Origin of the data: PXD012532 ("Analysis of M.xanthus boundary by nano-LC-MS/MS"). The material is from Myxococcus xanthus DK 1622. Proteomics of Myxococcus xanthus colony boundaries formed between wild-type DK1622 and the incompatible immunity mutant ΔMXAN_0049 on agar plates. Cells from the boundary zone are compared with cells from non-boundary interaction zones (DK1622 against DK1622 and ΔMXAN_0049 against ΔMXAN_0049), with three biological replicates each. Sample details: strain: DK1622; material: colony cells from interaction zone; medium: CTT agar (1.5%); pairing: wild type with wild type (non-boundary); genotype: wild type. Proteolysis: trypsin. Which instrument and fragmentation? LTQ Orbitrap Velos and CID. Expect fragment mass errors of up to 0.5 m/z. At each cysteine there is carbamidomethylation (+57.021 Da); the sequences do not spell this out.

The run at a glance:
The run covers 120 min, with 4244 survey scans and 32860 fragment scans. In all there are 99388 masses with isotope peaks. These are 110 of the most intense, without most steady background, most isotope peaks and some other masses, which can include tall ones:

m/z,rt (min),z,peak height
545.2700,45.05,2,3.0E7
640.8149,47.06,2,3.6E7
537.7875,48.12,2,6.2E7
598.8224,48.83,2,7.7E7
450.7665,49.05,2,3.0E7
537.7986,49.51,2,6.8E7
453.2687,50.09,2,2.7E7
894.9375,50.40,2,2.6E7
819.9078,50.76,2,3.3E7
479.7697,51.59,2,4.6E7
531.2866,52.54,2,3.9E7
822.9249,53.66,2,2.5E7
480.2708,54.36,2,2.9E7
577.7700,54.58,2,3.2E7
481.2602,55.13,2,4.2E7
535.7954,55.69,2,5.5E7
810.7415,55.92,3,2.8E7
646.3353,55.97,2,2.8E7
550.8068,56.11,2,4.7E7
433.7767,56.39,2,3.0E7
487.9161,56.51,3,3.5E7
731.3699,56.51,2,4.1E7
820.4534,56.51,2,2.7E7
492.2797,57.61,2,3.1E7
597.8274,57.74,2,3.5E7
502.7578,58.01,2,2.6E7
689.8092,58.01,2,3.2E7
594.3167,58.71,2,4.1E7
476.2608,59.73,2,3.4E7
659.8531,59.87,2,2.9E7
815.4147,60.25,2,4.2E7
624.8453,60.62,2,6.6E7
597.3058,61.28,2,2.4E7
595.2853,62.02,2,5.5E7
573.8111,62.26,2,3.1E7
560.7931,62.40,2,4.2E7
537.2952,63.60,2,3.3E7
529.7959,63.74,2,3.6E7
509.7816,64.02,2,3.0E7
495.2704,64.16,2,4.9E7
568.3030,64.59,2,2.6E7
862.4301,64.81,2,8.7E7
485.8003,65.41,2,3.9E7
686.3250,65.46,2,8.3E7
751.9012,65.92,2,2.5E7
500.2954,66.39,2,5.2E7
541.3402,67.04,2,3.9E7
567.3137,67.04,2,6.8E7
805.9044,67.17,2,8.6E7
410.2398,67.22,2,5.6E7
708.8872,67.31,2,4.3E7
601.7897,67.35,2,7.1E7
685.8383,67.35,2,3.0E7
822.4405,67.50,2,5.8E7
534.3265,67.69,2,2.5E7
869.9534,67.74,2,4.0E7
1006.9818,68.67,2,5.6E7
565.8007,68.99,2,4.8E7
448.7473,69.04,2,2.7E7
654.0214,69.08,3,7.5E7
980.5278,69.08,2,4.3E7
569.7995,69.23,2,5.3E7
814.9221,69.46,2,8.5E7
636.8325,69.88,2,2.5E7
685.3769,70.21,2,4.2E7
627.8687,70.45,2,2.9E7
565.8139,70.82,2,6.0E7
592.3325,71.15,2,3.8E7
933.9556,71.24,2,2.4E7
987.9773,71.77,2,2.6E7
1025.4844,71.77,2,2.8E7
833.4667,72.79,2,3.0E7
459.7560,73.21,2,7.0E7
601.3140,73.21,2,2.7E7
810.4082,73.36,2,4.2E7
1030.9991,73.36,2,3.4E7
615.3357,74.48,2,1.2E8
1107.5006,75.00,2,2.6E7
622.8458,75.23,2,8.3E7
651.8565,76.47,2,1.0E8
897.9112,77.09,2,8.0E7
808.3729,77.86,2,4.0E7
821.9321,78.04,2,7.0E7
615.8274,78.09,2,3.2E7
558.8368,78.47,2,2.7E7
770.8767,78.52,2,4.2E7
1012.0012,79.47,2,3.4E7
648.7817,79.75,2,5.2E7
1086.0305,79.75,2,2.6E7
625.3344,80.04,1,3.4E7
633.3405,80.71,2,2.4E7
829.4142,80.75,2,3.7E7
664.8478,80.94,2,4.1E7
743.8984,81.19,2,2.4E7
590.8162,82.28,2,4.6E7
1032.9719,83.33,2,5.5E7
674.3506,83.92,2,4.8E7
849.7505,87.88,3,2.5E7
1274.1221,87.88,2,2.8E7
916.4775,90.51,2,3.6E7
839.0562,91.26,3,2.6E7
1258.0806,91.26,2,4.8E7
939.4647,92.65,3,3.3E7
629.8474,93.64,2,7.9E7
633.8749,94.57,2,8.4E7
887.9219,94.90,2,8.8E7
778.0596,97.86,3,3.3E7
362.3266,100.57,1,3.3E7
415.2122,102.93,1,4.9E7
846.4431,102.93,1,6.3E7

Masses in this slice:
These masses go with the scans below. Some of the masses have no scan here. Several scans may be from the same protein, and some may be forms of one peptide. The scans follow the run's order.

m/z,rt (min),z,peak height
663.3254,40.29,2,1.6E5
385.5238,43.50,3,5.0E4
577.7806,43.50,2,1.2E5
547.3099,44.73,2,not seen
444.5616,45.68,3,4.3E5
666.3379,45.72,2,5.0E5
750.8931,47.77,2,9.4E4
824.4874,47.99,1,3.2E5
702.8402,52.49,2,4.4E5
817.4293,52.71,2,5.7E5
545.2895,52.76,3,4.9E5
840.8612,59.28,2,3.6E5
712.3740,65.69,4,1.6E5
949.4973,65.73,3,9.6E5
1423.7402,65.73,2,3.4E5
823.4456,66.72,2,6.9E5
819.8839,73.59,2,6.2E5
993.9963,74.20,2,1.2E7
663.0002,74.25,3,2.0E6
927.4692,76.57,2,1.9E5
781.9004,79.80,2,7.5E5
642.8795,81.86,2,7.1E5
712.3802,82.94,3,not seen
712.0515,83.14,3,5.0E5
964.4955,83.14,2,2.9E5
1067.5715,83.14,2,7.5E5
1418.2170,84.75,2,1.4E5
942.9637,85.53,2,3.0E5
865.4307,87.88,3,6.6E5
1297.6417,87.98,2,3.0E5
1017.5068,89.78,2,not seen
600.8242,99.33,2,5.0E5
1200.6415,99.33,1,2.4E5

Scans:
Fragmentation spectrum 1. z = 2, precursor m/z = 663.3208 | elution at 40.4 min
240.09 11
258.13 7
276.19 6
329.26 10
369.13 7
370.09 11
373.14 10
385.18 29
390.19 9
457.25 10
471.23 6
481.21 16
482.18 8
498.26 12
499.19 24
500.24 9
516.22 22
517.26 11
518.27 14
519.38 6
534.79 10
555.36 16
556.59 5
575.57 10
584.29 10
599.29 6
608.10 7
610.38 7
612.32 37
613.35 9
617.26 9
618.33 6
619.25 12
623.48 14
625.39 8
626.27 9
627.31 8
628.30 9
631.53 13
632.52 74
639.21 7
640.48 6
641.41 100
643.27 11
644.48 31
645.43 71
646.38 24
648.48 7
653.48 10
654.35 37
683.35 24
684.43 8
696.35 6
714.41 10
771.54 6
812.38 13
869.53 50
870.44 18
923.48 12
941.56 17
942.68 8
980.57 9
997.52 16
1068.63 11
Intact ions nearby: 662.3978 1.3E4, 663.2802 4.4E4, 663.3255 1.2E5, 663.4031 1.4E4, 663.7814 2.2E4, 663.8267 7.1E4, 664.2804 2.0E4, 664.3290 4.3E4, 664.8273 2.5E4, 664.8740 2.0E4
Ion assignments: 869.53 is y_9, 612.32 is y_6, 654.35 is precursor-H2O^2+, 385.18 is y_3, 683.35 is y_7, 870.44 is y_9 M+1, 941.56 is b_11, 481.21 is y_4-NH3, 555.36 is y_5, 997.52 is y_10, 812.38 is y_8, 498.26 is y_4, 923.48 is b_11-H2O, 240.09 is b_3-H2O, 1068.63 is y_11, 643.27 is b_7, 457.25 is b_5, 584.29 is y_12^2+, 534.79 is y_11^2+, 329.26 is b_4, 714.41 is b_8, 626.27 is b_7-NH3, 613.35 is y_6 M+1, 684.43 is y_7 M+1, 942.68 is b_11 M+1, 625.39 is b_7-H2O, 258.13 is b_3, 771.54 is b_9, 696.35 is b_8-H2O
Call: ASVAQGEAGGITQH
Posterior probability: 0.99
Protein: Translation initiation factor IF-2 (infB, Q1DAM6)

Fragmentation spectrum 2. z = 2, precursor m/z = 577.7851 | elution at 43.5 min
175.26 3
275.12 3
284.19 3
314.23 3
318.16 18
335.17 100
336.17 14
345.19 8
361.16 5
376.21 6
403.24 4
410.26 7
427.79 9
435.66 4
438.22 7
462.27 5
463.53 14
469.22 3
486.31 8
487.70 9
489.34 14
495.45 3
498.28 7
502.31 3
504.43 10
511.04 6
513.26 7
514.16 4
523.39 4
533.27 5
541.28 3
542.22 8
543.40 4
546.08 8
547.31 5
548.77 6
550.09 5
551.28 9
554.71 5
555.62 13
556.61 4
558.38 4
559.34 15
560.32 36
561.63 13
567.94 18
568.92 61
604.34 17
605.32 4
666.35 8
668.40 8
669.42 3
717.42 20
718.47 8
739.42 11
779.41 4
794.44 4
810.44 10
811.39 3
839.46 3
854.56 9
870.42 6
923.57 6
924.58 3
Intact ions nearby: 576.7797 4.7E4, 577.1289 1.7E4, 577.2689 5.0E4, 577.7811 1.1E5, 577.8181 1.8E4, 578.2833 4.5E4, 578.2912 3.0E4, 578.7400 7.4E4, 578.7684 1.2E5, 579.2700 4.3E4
Ion assignments: 568.92 is precursor-H2O^2+, 717.42 is y_7, 604.34 is y_6, 463.53 is y_9^2+, 489.34 is y_5, 427.79 is y_8^2+, 551.28 is b_6, 854.56 is y_8, 718.47 is y_7 M+1, 666.35 is b_7, 438.22 is b_5, 410.26 is a_5, 376.21 is y_4, 533.27 is b_6-H2O, 605.32 is y_6 M+1, 779.41 is b_8, 175.26 is y_1
Call: GGDAHLDLGGSR
Posterior probability: 0.99
Protein: Uncharacterized protein (HNV28_28630, A0A7Y4IMZ6)

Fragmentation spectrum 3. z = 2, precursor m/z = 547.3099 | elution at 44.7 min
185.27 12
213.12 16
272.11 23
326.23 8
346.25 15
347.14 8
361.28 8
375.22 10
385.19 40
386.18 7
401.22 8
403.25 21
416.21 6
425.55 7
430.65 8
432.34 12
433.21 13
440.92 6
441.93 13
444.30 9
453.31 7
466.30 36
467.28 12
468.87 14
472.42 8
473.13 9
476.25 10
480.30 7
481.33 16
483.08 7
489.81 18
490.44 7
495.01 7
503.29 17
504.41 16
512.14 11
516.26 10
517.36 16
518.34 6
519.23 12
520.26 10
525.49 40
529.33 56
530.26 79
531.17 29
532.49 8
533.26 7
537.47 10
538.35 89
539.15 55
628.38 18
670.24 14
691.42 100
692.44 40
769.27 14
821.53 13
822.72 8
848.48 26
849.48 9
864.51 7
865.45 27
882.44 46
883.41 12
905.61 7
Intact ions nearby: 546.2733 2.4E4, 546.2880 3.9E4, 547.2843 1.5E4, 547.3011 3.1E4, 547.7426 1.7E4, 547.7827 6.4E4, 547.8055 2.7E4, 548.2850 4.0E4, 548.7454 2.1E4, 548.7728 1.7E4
Ion assignments: 691.42 is y_6, 538.35 is precursor-H2O^2+, 385.19 is b_4-H2O, 692.44 is y_6 M+1, 466.30 is y_4, 272.11 is b_3-H2O or y_2, 403.25 is b_4, 628.38 is b_6, 346.25 is y_6^2+, 467.28 is y_4 M+1, 375.22 is a_4, 905.61 is y_8, 453.31 is y_8^2+
Call: STTLPQPPPR
Posterior probability: 0.90
Protein: Translation initiation factor IF-2 (infB, Q1DAM6)

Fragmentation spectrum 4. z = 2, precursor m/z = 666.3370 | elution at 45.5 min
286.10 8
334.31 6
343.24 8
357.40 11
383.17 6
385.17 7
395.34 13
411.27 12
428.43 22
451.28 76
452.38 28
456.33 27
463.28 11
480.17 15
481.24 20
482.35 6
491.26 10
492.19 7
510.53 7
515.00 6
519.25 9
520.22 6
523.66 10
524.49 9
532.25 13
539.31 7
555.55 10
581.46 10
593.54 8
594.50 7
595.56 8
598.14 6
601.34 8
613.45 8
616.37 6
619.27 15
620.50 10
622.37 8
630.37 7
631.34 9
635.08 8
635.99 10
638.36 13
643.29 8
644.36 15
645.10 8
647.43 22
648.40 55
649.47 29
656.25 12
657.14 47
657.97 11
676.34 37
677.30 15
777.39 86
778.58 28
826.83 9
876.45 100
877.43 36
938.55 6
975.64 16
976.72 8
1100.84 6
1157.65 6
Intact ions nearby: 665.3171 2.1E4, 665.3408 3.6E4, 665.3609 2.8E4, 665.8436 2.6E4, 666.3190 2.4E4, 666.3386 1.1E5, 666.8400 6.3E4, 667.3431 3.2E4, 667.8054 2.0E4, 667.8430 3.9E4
Ion assignments: 876.45 is y_8, 777.39 is y_7, 657.14 is precursor-H2O^2+, 676.34 is y_6, 877.43 is y_8 M+1, 778.58 is y_7 M+1, 456.33 is b_5, 975.64 is y_9, 677.30 is y_6 M+1, 619.27 is y_5, 638.36 is b_7-H2O, 395.34 is y_3, 532.25 is y_4, 656.25 is b_7, 581.46 is y_11^2+, 286.10 is b_3, 976.72 is y_9 M+1, 601.34 is y_5-H2O, 1157.65 is b_12
Call: LGDAVVTGSHYGR
Posterior probability: 0.99
Protein: Translation initiation factor IF-2 (infB, Q1DAM6)

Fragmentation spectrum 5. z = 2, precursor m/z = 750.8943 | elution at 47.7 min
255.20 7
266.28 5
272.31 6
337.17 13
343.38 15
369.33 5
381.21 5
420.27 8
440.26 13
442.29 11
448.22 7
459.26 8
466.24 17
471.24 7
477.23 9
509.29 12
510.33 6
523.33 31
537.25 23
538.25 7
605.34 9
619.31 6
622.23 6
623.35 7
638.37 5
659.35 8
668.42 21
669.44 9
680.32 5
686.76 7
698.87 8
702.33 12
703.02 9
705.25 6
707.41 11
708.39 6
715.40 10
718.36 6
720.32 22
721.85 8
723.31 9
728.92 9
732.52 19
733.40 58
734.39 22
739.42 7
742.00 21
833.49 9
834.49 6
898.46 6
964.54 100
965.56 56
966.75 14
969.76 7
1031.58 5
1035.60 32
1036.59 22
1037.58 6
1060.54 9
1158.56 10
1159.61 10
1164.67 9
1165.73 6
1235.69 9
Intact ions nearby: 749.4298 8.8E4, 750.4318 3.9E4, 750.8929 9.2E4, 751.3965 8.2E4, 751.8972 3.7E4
Ion assignments: 964.54 is y_9, 965.56 is y_9 M+1, 1035.60 is y_10, 537.25 is b_6, 1036.59 is y_10 M+1, 742.00 is precursor-H2O^2+, 668.42 is y_6, 466.24 is b_5, 337.17 is b_4, 702.33 is y_14^2+, 509.29 is a_6, 1158.56 is b_12, 669.44 is y_6 M+1, 1164.67 is y_11, 833.49 is b_9, 1235.69 is y_12, 538.25 is b_6 M+1, 255.20 is y_2-NH3, 739.42 is y_7, 448.22 is b_5-H2O, 272.31 is y_2, 1165.73 is y_11 M+1, 834.49 is b_9 M+1, 266.28 is b_3
Call: PPAAEAPQAPVEAPR
Posterior probability: 0.99
Protein: Translation initiation factor IF-2 (infB, Q1DAM6)

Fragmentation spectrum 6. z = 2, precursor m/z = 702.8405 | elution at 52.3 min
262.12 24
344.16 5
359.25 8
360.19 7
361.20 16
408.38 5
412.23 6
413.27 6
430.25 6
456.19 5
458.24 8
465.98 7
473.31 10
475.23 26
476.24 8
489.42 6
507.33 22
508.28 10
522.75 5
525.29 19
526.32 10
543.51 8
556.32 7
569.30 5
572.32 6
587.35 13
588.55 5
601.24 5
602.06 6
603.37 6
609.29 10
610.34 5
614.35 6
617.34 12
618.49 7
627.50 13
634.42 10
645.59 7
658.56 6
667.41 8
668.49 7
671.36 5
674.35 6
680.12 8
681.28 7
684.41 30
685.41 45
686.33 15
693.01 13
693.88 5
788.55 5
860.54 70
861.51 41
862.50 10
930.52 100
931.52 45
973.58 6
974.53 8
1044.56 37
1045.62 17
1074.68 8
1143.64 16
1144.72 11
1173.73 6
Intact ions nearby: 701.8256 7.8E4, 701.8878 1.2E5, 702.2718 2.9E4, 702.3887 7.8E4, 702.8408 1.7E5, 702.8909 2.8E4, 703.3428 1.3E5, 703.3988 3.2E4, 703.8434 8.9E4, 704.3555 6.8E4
Ion assignments: 930.52 is y_10, 931.52 is y_10 M+1, 1044.56 is y_11, 684.41 is b_6-NH3, 475.23 is b_4, 262.12 is b_2, 1045.62 is y_11 M+1, 361.20 is b_3, 1143.64 is y_12, 617.34 is y_7, 1144.72 is y_12 M+1, 458.24 is b_4-NH3, 476.24 is b_4 M+1, 572.32 is b_5, 489.42 is y_5, 344.16 is b_3-NH3, 522.75 is y_11^2+
Call: FNVNPESGAEAAAK
Posterior probability: 0.99
Protein: Translation initiation factor IF-2 (infB, Q1DAM6)

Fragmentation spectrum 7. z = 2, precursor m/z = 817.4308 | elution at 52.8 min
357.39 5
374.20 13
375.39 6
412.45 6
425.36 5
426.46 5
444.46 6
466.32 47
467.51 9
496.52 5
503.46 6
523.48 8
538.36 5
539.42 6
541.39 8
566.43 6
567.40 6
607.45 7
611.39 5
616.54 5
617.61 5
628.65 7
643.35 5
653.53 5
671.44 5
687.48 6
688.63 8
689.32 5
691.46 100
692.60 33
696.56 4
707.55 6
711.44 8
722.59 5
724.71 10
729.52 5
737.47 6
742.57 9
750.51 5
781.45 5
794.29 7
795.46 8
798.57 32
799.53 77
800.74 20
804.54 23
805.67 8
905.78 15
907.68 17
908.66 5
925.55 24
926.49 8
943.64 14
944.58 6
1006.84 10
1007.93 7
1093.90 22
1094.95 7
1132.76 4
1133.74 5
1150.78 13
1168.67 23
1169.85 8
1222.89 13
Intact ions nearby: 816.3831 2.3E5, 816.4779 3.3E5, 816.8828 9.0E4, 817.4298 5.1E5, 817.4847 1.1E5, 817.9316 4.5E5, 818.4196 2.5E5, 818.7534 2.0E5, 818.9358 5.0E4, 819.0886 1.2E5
Against scan 3, the neutral mass is about 540.24 Da heavier. The peaks in common include scan 3's y_4, y_6 and y_8. Shifted by that mass: that scan's b_4 to 943.64 (b_9 here), b_6 to 1168.67 (b_11 here).
Ion assignments: 691.46 is y_6, 466.32 is y_4, 692.60 is y_6 M+1, 925.55 is b_9-H2O, 804.54 is y_7, 1168.67 is b_11, 1093.90 is y_10, 905.78 is y_8, 943.64 is b_9, 1222.89 is y_11, 1150.78 is b_11-H2O, 1006.84 is y_9, 467.51 is y_4 M+1, 805.67 is y_7 M+1, 926.49 is b_9-H2O M+1, 711.44 is b_7-H2O, 523.48 is b_5-H2O, 541.39 is b_5, 1169.85 is b_11 M+1, 1007.93 is y_9 M+1, 1094.95 is y_10 M+1, 944.58 is b_9 M+1, 412.45 is b_4, 611.39 is b_6-NH3, 729.52 is b_7
Call: PSVQESTTLPQPPPR
Posterior probability: 0.99
Protein: Translation initiation factor IF-2 (infB, Q1DAM6)

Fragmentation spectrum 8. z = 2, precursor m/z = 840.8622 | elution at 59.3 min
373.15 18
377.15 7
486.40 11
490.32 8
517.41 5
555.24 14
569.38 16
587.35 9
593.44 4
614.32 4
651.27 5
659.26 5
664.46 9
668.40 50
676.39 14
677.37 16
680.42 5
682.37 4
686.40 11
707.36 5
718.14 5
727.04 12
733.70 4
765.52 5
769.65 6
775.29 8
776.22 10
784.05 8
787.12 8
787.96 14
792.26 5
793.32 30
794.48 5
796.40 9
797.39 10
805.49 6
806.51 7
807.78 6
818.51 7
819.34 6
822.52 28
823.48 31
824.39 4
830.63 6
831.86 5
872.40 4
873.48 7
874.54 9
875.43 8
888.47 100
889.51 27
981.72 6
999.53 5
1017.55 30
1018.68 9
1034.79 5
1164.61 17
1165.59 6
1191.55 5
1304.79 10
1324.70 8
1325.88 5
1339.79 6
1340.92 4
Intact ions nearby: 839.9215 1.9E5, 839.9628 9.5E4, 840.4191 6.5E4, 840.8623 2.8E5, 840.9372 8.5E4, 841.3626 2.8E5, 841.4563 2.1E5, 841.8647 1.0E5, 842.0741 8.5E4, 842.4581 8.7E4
Ion assignments: 888.47 is y_8, 1017.55 is y_9, 793.32 is b_6, 889.51 is y_8 M+1, 1164.61 is y_10, 676.39 is y_6, 727.04 is y_12^2+, 664.46 is b_5, 1018.68 is y_9 M+1, 775.29 is b_6-H2O, 490.32 is y_4, 1324.70 is y_11, 377.15 is y_3, 873.48 is b_7-NH3, 1165.59 is y_10 M+1, 517.41 is b_4, 1191.55 is b_10, 1325.88 is y_11 M+1, 999.53 is y_9-H2O, 794.48 is b_6 M+1, 765.52 is a_6, 872.40 is b_7-H2O
Call: IDQCFEPDGEISDR
Posterior probability: 0.99
Protein: Endonuclease MutS2 (mutS2, Q1D4Q8)

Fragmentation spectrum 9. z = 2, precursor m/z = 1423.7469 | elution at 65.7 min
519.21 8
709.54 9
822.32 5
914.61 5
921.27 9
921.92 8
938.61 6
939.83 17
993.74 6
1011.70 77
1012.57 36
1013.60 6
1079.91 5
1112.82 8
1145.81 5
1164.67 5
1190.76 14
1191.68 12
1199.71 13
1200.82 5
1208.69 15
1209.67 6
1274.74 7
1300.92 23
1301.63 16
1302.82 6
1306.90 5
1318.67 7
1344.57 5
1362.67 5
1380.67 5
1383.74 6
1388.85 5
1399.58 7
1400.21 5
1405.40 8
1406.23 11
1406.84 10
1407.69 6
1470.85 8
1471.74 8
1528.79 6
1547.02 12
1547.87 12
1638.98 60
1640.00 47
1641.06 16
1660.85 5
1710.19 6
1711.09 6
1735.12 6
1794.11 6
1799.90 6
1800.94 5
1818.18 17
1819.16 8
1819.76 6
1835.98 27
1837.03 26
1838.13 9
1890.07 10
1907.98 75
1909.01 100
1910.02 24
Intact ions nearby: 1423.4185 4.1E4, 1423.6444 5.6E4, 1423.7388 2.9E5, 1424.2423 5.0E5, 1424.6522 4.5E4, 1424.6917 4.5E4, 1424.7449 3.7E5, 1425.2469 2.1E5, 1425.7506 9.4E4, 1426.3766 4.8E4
Ion assignments: 1909.01 is y_20 M+1, 1011.70 is y_10, 1907.98 is y_20, 1638.98 is y_17, 1640.00 is y_17 M+1, 1012.57 is y_10 M+1, 1835.98 is b_20, 1837.03 is b_20 M+1, 1300.92 is y_13, 939.83 is b_10, 1818.18 is b_20-H2O, 1208.69 is b_13, 1190.76 is b_13-H2O, 1199.71 is y_12, 1547.02 is b_17, 1191.68 is b_13-H2O M+1, 1547.87 is b_17 M+1, 1890.07 is y_20-H2O, 709.54 is b_8, 1471.74 is y_15 M+1, 1112.82 is y_11, 1470.85 is y_15, 1819.16 is b_20-H2O M+1, 519.21 is y_5, 1794.11 is y_19-NH3, 1710.19 is y_18, 1711.09 is y_18 M+1, 1209.67 is b_13 M+1, 1735.12 is b_19, 1528.79 is b_17-H2O, 993.74 is y_10-H2O, 914.61 is y_9, 1200.82 is y_12 M+1
Call: VEAPVAAATEPTAPAAVTSTPPAQVAEATK
Posterior probability: 0.90
Protein: Translation initiation factor IF-2 (infB, Q1DAM6)

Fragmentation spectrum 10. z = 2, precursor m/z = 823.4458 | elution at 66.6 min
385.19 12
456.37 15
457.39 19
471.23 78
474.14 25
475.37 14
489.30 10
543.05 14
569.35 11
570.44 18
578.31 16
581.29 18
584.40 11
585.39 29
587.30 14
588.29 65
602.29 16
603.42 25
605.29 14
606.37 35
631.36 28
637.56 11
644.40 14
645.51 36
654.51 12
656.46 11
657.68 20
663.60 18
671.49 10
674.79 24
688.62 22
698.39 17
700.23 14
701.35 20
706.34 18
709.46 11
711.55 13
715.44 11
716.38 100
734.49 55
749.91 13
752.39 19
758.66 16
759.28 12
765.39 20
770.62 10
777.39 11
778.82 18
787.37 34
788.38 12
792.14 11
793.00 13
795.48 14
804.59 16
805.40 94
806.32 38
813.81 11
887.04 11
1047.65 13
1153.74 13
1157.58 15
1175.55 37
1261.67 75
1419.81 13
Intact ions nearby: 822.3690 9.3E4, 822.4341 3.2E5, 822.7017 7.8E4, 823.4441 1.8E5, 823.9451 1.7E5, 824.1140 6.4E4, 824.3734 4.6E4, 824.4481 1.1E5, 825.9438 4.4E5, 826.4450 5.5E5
Ion assignments: 471.23 is y_5, 1261.67 is y_12, 1175.55 is b_11, 631.36 is y_12^2+, 674.79 is y_13^2+, 1157.58 is b_11-H2O, 1419.81 is y_14, 385.19 is b_4, 584.40 is y_6, 671.49 is y_7
Call: LIASPEYNSSIPGGLK
Posterior probability: 0.90
Protein: NADPH-dependent FMN reductase (MXAN_6498, Q1CYA2)

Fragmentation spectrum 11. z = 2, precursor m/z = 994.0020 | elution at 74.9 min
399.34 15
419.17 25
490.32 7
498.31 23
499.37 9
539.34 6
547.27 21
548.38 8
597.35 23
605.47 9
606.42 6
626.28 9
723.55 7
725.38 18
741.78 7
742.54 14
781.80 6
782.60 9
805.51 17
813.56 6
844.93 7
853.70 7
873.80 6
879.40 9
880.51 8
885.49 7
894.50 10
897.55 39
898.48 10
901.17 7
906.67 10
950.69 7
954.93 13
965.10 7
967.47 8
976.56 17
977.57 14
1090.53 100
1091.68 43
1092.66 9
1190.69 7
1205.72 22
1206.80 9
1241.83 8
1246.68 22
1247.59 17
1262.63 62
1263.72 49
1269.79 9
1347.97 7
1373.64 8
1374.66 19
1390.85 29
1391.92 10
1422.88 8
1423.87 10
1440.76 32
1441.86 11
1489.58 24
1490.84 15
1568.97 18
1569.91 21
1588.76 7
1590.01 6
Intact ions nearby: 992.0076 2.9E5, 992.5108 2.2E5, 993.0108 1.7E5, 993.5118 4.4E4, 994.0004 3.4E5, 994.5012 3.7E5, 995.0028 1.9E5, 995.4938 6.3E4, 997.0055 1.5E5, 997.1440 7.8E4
Ion assignments: 1090.53 is y_10, 1262.63 is y_12, 1263.72 is y_12 M+1, 1091.68 is y_10 M+1, 897.55 is b_9, 1390.85 is y_13, 1489.58 is y_14, 597.35 is b_6, 498.31 is b_5, 1205.72 is y_11, 725.38 is b_7, 805.51 is y_7, 976.56 is b_10-H2O or y_9-NH3, 399.34 is b_4, 906.67 is y_8, 1391.92 is y_13 M+1, 898.48 is b_9 M+1, 1269.79 is b_13, 605.47 is y_5, 782.60 is b_8, 879.40 is b_9-H2O, 499.37 is b_5 M+1, 1206.80 is y_11 M+1, 1373.64 is y_13-NH3, 901.17 is y_17^2+, 1588.76 is y_15, 490.32 is y_4
Call: ADLVVVQGDPSTSIDDLSR
Posterior probability: 0.99
Protein: M38 (Beta-aspartyl dipeptidase) family protein (MXAN_2373, Q1D9T0)

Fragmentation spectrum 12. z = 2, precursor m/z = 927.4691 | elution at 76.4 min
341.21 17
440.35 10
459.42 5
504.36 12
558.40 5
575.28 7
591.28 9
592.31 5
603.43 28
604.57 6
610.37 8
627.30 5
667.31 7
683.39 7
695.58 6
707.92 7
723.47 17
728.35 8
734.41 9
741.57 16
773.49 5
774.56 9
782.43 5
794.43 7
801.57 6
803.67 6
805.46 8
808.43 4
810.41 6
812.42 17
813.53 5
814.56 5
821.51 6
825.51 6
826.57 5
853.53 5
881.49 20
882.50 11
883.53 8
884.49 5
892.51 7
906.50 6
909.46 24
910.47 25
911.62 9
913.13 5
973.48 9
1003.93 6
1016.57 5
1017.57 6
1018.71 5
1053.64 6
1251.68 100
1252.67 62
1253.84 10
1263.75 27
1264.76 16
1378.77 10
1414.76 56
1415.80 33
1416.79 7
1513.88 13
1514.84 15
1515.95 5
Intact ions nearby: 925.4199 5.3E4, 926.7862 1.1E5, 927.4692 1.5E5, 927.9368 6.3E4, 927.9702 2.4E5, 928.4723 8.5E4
Ion assignments: 1251.68 is y_11, 1252.67 is y_11 M+1, 1414.76 is y_12, 1415.80 is y_12 M+1, 603.43 is b_6, 341.21 is y_3 or b_4, 812.42 is y_15-H2O^2+, 1513.88 is y_13 or b_14, 440.35 is b_5, 805.46 is y_7, 707.92 is y_12^2+, 906.50 is y_8, 821.51 is y_15^2+, 604.57 is b_6 M+1, 801.57 is b_8, 1053.64 is y_9, 773.49 is a_8
Call: LVGAVYPTFTYADDPPK
Posterior probability: 0.99
Protein: Glutathione S-transferase domain protein (MXAN_5471, Q1D159)

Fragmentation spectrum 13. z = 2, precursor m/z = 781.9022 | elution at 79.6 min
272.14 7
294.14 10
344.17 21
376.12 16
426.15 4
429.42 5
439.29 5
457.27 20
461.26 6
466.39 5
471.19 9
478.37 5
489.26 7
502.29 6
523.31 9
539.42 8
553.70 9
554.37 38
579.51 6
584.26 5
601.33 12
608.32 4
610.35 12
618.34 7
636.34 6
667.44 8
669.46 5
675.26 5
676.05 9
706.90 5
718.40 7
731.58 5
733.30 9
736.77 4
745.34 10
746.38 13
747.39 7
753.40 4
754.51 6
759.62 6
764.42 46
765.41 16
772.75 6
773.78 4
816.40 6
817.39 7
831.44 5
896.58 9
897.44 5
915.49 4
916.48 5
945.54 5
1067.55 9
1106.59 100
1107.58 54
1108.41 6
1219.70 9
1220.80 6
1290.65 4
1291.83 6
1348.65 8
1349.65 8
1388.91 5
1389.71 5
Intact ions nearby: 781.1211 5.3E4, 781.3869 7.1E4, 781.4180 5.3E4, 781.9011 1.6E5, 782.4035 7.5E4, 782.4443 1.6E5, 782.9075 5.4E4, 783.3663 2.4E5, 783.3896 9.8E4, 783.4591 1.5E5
Ion assignments: 1106.59 is y_10, 1107.58 is y_10 M+1, 554.37 is b_5, 344.17 is b_3, 457.27 is b_4, 601.33 is y_6-NH3 or y_11-H2O^2+, 610.35 is y_11^2+, 896.58 is y_8, 1219.70 is y_11, 733.30 is y_7, 553.70 is y_10^2+, 1348.65 is y_12, 667.44 is b_6, 1349.65 is y_12 M+1, 618.34 is y_6, 1220.80 is y_11 M+1, 897.44 is y_8 M+1, 439.29 is b_4-H2O, 945.54 is b_8, 731.58 is y_13^2+
Call: TLELPLYDGDVEAK
Posterior probability: 0.99
Protein: NADPH-dependent FMN reductase (MXAN_6498, Q1CYA2)

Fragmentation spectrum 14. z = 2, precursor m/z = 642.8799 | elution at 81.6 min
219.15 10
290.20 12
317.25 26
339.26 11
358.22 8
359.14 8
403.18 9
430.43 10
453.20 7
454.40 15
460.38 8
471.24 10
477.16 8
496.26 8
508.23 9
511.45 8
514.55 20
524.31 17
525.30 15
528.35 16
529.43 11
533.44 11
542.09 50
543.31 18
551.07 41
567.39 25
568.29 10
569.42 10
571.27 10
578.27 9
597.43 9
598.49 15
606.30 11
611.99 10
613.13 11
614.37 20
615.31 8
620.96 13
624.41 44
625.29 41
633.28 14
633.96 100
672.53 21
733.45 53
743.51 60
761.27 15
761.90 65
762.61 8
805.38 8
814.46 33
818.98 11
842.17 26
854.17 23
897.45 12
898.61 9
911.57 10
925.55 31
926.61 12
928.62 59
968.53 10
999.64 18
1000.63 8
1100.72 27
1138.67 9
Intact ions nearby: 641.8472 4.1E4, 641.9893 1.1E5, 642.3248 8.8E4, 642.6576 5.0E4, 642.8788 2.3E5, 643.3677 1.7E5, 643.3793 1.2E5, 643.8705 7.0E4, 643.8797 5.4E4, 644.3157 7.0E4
Ion assignments: 633.96 is precursor-H2O^2+, 743.51 is y_7, 928.62 is y_9, 542.09 is b_6 or y_11-H2O^2+, 551.07 is y_11^2+, 814.46 is y_8, 1100.72 is y_11, 317.25 is y_3, 672.53 is y_6, 999.64 is y_10, 524.31 is b_6-H2O, 454.40 is b_5-NH3, 339.26 is b_4-H2O, 430.43 is y_4, 911.57 is y_9-NH3, 471.24 is b_5, 968.53 is b_10, 1138.67 is b_12, 1000.63 is y_10 M+1, 453.20 is b_5-H2O
Call: LATANAAELLGLK
Posterior probability: 0.99
Protein: M38 (Beta-aspartyl dipeptidase) family protein (MXAN_2373, Q1D9T0)

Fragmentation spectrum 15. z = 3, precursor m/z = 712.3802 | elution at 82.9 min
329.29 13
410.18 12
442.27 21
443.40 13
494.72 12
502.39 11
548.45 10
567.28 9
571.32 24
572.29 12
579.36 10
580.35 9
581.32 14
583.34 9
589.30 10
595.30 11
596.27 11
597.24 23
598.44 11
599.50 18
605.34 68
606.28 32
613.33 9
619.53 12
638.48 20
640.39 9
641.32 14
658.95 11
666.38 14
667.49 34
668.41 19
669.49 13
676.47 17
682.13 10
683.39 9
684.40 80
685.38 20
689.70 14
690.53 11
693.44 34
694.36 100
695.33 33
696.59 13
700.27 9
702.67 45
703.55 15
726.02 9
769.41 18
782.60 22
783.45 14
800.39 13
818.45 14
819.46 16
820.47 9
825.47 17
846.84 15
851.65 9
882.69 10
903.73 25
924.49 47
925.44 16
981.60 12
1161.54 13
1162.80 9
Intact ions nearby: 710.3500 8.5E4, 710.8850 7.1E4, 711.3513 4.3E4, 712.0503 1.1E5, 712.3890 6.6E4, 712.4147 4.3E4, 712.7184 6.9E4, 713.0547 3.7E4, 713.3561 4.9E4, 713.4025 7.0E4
Ion assignments: 684.40 is y_6, 924.49 is b_9, 667.49 is b_14-H2O^2+, 903.73 is b_18^2+, 571.32 is y_5, 597.24 is b_6, 782.60 is b_16^2+, 442.27 is y_4, 685.38 is y_6 M+1, 769.41 is y_15^2+, 676.47 is b_14^2+, 925.44 is b_9 M+1, 846.84 is b_17^2+, 666.38 is y_6-H2O, 783.45 is y_7, 581.32 is b_12-H2O^2+, 329.29 is y_3, 1161.54 is b_12-H2O, 572.29 is y_5 M+1, 502.39 is b_10-H2O^2+, 726.02 is b_15^2+
Call: VGPVDEVEVPASATVIELPGR picked at isotope +1
Posterior probability: 0.40
Protein: M38 (Beta-aspartyl dipeptidase) family protein (MXAN_2373, Q1D9T0), if the peptide is right

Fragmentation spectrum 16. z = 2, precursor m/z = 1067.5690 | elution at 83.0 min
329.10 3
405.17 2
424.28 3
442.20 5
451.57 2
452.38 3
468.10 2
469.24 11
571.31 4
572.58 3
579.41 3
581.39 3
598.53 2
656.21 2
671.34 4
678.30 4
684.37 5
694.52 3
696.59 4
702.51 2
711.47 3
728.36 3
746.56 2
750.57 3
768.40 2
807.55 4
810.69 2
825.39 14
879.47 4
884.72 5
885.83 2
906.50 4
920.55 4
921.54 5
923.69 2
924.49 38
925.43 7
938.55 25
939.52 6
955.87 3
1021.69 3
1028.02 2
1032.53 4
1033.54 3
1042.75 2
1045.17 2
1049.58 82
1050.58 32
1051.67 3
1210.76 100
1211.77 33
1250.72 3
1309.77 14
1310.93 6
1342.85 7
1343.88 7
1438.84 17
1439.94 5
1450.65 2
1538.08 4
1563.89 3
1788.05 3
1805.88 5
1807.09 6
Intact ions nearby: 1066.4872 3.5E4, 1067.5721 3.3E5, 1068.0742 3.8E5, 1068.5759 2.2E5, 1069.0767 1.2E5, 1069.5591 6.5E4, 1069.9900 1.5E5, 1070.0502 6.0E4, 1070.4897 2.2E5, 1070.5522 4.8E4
Ion assignments: 1210.76 is y_12, 924.49 is b_9, 1211.77 is y_12 M+1, 938.55 is y_9-NH3, 1438.84 is y_14, 825.39 is b_8, 1309.77 is y_13, 925.43 is b_9 M+1, 939.52 is y_9-NH3 M+1, 1310.93 is y_13 M+1, 884.72 is y_8, 684.37 is y_6, 1439.94 is y_14 M+1, 442.20 is y_4, 1805.88 is b_18, 807.55 is b_8-H2O, 571.31 is y_5, 678.30 is b_7-H2O, 906.50 is b_9-H2O, 1021.69 is b_10, 1250.72 is b_13, 579.41 is b_6-H2O, 424.28 is y_4-H2O, 1788.05 is b_18-H2O, 329.10 is y_3, 1563.89 is b_16, 1042.75 is y_10, 1450.65 is b_15, 885.83 is y_8 M+1, 468.10 is b_5
Call: VGPVDEVEVPASATVIELPGR
Posterior probability: 0.99
Protein: M38 (Beta-aspartyl dipeptidase) family protein (MXAN_2373, Q1D9T0)

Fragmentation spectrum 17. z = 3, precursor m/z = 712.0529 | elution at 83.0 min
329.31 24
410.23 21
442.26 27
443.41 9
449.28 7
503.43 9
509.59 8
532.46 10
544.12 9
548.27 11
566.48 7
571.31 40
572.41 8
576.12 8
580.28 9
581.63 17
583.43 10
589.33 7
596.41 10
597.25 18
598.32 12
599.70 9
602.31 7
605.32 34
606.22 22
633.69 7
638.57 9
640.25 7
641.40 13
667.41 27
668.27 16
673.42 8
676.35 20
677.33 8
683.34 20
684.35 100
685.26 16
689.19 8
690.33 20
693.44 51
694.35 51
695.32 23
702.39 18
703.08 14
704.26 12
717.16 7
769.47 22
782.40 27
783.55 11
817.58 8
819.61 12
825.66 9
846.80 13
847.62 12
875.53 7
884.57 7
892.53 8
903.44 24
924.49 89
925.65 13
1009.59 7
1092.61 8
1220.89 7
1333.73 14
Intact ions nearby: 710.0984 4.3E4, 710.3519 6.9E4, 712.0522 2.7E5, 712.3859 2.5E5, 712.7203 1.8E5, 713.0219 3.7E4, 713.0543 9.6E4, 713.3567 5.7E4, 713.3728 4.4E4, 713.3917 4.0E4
Same neutral mass as scan 16, at another charge and at about the same time. The peaks in common include scan 16's b_9, y_3, y_4, y_5, y_6 and y_8.
Ion assignments: 684.35 is y_6, 924.49 is b_9, 571.31 is y_5, 667.41 is y_6-NH3 or b_14-H2O^2+, 442.26 is y_4, 782.40 is b_16^2+, 903.44 is b_18^2+, 329.31 is y_3, 769.47 is y_15^2+, 676.35 is b_14^2+, 597.25 is b_6, 685.26 is y_6 M+1, 846.80 is b_17^2+, 925.65 is b_9 M+1, 548.27 is y_11-H2O^2+, 443.41 is y_4 M+1, 1092.61 is b_11, 572.41 is y_5 M+1, 884.57 is y_8
Call: VGPVDEVEVPASATVIELPGR
Posterior probability: 0.99
Protein: M38 (Beta-aspartyl dipeptidase) family protein (MXAN_2373, Q1D9T0)

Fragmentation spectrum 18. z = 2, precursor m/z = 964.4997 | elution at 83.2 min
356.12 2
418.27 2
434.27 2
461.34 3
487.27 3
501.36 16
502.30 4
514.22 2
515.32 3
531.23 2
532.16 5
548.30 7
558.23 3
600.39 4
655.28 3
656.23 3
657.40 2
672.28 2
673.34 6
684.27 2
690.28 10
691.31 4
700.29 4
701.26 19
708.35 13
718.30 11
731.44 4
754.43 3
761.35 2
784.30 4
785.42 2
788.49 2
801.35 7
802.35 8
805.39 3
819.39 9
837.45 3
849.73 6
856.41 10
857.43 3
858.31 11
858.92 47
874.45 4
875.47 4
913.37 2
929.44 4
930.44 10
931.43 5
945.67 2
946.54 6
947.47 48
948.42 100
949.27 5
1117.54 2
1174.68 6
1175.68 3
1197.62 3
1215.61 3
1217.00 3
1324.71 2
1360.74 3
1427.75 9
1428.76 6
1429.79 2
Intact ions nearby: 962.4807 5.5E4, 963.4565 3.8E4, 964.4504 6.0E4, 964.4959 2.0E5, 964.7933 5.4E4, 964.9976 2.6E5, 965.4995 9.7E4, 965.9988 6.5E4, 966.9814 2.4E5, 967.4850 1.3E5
Ion assignments: 501.36 is y_5, 858.31 is y_16^2+, 1427.75 is b_13, 1428.76 is b_13 M+1, 1174.68 is y_12, 731.44 is y_7, 502.30 is y_5 M+1, 600.39 is y_6, 1175.68 is y_12 M+1, 754.43 is b_6, 1360.74 is y_13, 1197.62 is b_11, 945.67 is y_9, 1117.54 is y_11
Call: LVPEEWGGDTIMVPVSAK
Posterior probability: 0.90
Protein: Translation initiation factor IF-2 (infB, Q1DAM6)

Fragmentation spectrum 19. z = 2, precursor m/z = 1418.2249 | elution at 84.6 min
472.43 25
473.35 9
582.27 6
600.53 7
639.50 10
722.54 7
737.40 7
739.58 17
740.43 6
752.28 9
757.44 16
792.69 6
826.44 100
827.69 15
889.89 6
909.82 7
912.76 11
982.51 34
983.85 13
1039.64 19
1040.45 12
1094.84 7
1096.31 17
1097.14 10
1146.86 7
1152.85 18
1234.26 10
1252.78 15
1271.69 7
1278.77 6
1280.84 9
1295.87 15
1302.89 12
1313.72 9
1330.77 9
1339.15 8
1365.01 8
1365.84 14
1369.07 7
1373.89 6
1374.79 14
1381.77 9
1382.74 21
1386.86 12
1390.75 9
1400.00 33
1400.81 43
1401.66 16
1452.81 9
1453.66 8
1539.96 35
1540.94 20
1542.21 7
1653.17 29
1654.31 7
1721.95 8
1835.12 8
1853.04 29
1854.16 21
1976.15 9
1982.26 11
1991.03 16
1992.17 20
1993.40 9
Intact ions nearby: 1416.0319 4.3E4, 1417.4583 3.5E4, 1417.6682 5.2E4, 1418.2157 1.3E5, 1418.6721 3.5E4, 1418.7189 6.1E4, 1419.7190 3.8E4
Ion assignments: 826.44 is y_8, 1539.96 is y_16, 982.51 is y_10 or b_10, 1653.17 is y_17, 1853.04 is y_19 or b_19, 472.43 is y_4, 1382.74 is b_14, 1540.94 is y_16 M+1, 1039.64 is y_22^2+, 1152.85 is y_12, 1096.31 is y_23^2+, 739.58 is b_7-H2O, 757.44 is b_7, 1991.03 is b_21-H2O, 1295.87 is b_13, 1365.84 is b_14-NH3, 1280.84 is y_13, 1452.81 is y_15, 473.35 is y_4 M+1, 1835.12 is b_19-H2O or y_19-H2O, 1721.95 is b_18-H2O, 1365.01 is b_14-H2O, 1453.66 is y_15 M+1, 600.53 is y_6, 1146.86 is y_24^2+, 1654.31 is y_17 M+1, 1278.77 is b_13-NH3, 582.27 is y_6-H2O
Call: EVEQGTLPGASILSGDQGIGVPEGAPPMK picked at isotope +1
Posterior probability: 0.90
Protein: M38 (Beta-aspartyl dipeptidase) family protein (MXAN_2373, Q1D9T0)

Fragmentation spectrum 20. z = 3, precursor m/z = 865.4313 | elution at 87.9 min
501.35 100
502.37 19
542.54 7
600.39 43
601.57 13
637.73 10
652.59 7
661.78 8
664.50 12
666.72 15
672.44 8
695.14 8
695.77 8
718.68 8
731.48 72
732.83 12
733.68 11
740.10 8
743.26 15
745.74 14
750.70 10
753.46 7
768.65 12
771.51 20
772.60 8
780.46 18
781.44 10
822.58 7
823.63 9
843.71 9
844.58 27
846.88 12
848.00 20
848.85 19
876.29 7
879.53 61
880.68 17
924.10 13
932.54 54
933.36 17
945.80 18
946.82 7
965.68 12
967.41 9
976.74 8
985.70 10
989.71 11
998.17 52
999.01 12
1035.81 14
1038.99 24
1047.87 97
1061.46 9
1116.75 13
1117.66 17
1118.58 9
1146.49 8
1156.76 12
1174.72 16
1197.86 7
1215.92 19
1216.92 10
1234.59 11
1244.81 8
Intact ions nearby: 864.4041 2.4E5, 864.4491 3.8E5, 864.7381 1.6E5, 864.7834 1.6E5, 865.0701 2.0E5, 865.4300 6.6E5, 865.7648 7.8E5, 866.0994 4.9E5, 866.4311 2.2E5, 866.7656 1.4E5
Relative to scan 18, this peptide measures about 666.29 Da heavier. Recurring here: scan 18's y_5, y_6, y_7, y_11 and y_12.
Ion assignments: 501.35 is y_5, 1047.87 is b_19^2+, 731.48 is y_7, 879.53 is b_8, 932.54 is b_17^2+, 998.17 is b_18^2+, 600.39 is y_6, 844.58 is y_8, 502.37 is y_5 M+1, 780.46 is b_7, 1117.66 is y_11, 880.68 is b_8 M+1, 1174.72 is y_12, 745.74 is y_14^2+, 601.57 is y_6 M+1, 1234.59 is b_11, 781.44 is b_7 M+1, 1118.58 is y_11 M+1, 976.74 is b_9, 876.29 is b_16^2+
Call: DLATHELVPEEWGGDTIMVPVSAK
Posterior probability: 0.99
Protein: Translation initiation factor IF-2 (infB, Q1DAM6)

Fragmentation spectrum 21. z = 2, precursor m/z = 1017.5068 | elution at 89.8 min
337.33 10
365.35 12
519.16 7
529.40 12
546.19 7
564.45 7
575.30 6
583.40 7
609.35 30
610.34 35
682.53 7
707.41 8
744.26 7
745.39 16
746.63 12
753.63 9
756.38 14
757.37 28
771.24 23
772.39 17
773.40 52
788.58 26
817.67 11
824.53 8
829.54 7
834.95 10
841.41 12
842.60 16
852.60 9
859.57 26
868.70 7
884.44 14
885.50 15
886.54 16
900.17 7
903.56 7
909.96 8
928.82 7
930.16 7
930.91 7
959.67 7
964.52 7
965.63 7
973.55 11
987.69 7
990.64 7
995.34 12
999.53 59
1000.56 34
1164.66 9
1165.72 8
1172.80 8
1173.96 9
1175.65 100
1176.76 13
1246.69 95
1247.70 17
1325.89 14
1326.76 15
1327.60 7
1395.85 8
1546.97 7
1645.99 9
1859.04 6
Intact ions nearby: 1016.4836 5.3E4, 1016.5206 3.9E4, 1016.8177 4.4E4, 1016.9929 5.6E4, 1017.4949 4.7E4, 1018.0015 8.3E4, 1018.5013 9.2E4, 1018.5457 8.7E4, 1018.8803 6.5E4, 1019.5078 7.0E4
Ion assignments: 1175.65 is y_10, 1246.69 is y_11, 788.58 is b_7, 859.57 is b_8, 1247.70 is y_11 M+1, 842.60 is b_8-NH3, 1176.76 is y_10 M+1, 841.41 is b_8-H2O, 817.67 is y_7, 1645.99 is y_15 or b_15, 1546.97 is y_14, 964.52 is y_8, 575.30 is b_5
Call: CLDVSNVAPNFADLELTR
Posterior probability: 0.90
Protein: Uncharacterized protein (MXAN_1365, Q1DCK1)

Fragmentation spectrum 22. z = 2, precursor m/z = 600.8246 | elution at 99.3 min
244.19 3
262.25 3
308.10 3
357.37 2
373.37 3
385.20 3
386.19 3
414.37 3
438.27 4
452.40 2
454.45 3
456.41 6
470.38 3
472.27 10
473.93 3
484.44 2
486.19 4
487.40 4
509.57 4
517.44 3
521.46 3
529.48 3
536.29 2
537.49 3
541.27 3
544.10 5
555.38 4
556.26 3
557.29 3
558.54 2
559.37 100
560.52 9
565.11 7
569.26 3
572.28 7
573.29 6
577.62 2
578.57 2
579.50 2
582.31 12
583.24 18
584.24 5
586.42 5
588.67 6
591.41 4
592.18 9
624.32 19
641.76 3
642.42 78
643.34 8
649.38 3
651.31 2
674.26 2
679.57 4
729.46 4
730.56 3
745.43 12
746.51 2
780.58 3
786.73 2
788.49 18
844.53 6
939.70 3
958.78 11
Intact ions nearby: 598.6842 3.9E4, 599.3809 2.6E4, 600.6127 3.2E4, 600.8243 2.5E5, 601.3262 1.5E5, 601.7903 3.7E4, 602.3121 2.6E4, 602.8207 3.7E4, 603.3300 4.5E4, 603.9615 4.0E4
Ion assignments: 559.37 is y_5, 642.42 is b_6, 624.32 is b_6-H2O, 745.43 is y_6, 472.27 is y_4, 560.52 is y_5 M+1, 592.18 is precursor-H2O^2+, 643.34 is b_6 M+1, 456.41 is b_5, 844.53 is y_7, 438.27 is b_5-H2O, 729.46 is b_7, 244.19 is y_2-H2O, 939.70 is b_9, 262.25 is y_2, 746.51 is y_6 M+1, 357.37 is b_4
Call: VGTVVWSPLGW
Posterior probability: 0.99
Protein: Oxidoreductase, aldo/keto reductase family (MXAN_7043, Q1CWR7)

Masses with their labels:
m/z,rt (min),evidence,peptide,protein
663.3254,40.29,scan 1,ASVAQGEAGGITQH,infB
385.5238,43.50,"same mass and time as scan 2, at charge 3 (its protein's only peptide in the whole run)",GGDAHLDLGGSR,Uncharacterized protein (A0A7Y4IMZ6) (rests on one peptide)
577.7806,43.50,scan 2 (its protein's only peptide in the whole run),GGDAHLDLGGSR,Uncharacterized protein (A0A7Y4IMZ6) (rests on one peptide)
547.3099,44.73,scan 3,STTLPQPPPR,infB
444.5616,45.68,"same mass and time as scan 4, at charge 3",LGDAVVTGSHYGR,infB
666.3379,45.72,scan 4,LGDAVVTGSHYGR,infB
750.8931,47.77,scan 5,PPAAEAPQAPVEAPR,infB
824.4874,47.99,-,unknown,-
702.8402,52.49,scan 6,FNVNPESGAEAAAK,infB
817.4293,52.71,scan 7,PSVQESTTLPQPPPR,infB
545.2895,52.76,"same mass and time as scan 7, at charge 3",PSVQESTTLPQPPPR,infB
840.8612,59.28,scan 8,IDQCFEPDGEISDR,mutS2
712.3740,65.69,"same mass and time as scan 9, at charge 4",VEAPVAAATEPTAPAAVTSTPPAQVAEATK,infB
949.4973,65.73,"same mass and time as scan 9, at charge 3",VEAPVAAATEPTAPAAVTSTPPAQVAEATK,infB
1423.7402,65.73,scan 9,VEAPVAAATEPTAPAAVTSTPPAQVAEATK,infB
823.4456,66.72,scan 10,LIASPEYNSSIPGGLK,NADPH-dependent FMN reductase (Q1CYA2)
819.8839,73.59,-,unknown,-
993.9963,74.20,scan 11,ADLVVVQGDPSTSIDDLSR,M38 (Beta-aspartyl dipeptidase) family protein (Q1D9T0)
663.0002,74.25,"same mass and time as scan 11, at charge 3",ADLVVVQGDPSTSIDDLSR,M38 (Beta-aspartyl dipeptidase) family protein (Q1D9T0)
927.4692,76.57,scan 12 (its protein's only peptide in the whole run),LVGAVYPTFTYADDPPK,Glutathione S-transferase domain protein (Q1D159) (rests on one peptide)
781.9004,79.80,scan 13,TLELPLYDGDVEAK,NADPH-dependent FMN reductase (Q1CYA2)
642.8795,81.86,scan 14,LATANAAELLGLK,M38 (Beta-aspartyl dipeptidase) family protein (Q1D9T0)
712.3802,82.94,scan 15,VGPVDEVEVPASATVIELPGR picked at isotope +1 (only a guess),"M38 (Beta-aspartyl dipeptidase) family protein (Q1D9T0), if the peptide is right"
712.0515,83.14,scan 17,VGPVDEVEVPASATVIELPGR,M38 (Beta-aspartyl dipeptidase) family protein (Q1D9T0)
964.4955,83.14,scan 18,LVPEEWGGDTIMVPVSAK,infB
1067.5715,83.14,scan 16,VGPVDEVEVPASATVIELPGR,M38 (Beta-aspartyl dipeptidase) family protein (Q1D9T0)
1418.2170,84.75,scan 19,EVEQGTLPGASILSGDQGIGVPEGAPPMK picked at isotope +1,M38 (Beta-aspartyl dipeptidase) family protein (Q1D9T0)
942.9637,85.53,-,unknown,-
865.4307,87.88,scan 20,DLATHELVPEEWGGDTIMVPVSAK,infB
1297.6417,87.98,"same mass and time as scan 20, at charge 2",DLATHELVPEEWGGDTIMVPVSAK,infB
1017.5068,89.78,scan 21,CLDVSNVAPNFADLELTR,Uncharacterized protein (Q1DCK1)
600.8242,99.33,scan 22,VGTVVWSPLGW,"Oxidoreductase, aldo/keto reductase family (Q1CWR7)"
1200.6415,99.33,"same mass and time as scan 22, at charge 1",VGTVVWSPLGW,"Oxidoreductase, aldo/keto reductase family (Q1CWR7)"

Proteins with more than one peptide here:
- Scans 1, 3, 4, 5, 6, 7, 9, 18 and 20: 9 peptides of Translation initiation factor IF-2 (infB, Q1DAM6). These scans cover residues 142-171, 182-196, 209-223, 595-608, 694-717, 774-786 and 928-941 of its 1072 residues.
- Scans 10 and 13: 2 peptides of NADPH-dependent FMN reductase (MXAN_6498, Q1CYA2). These scans cover residues 44-57 and 77-92 of its 183 residues.
- Scans 11, 14, 16, 17 and 19: 4 peptides of M38 (Beta-aspartyl dipeptidase) family protein (MXAN_2373, Q1D9T0). These scans cover residues 71-91, 153-181, 405-417 and 428-446 of its 467 residues. Scan 15 may belong here too.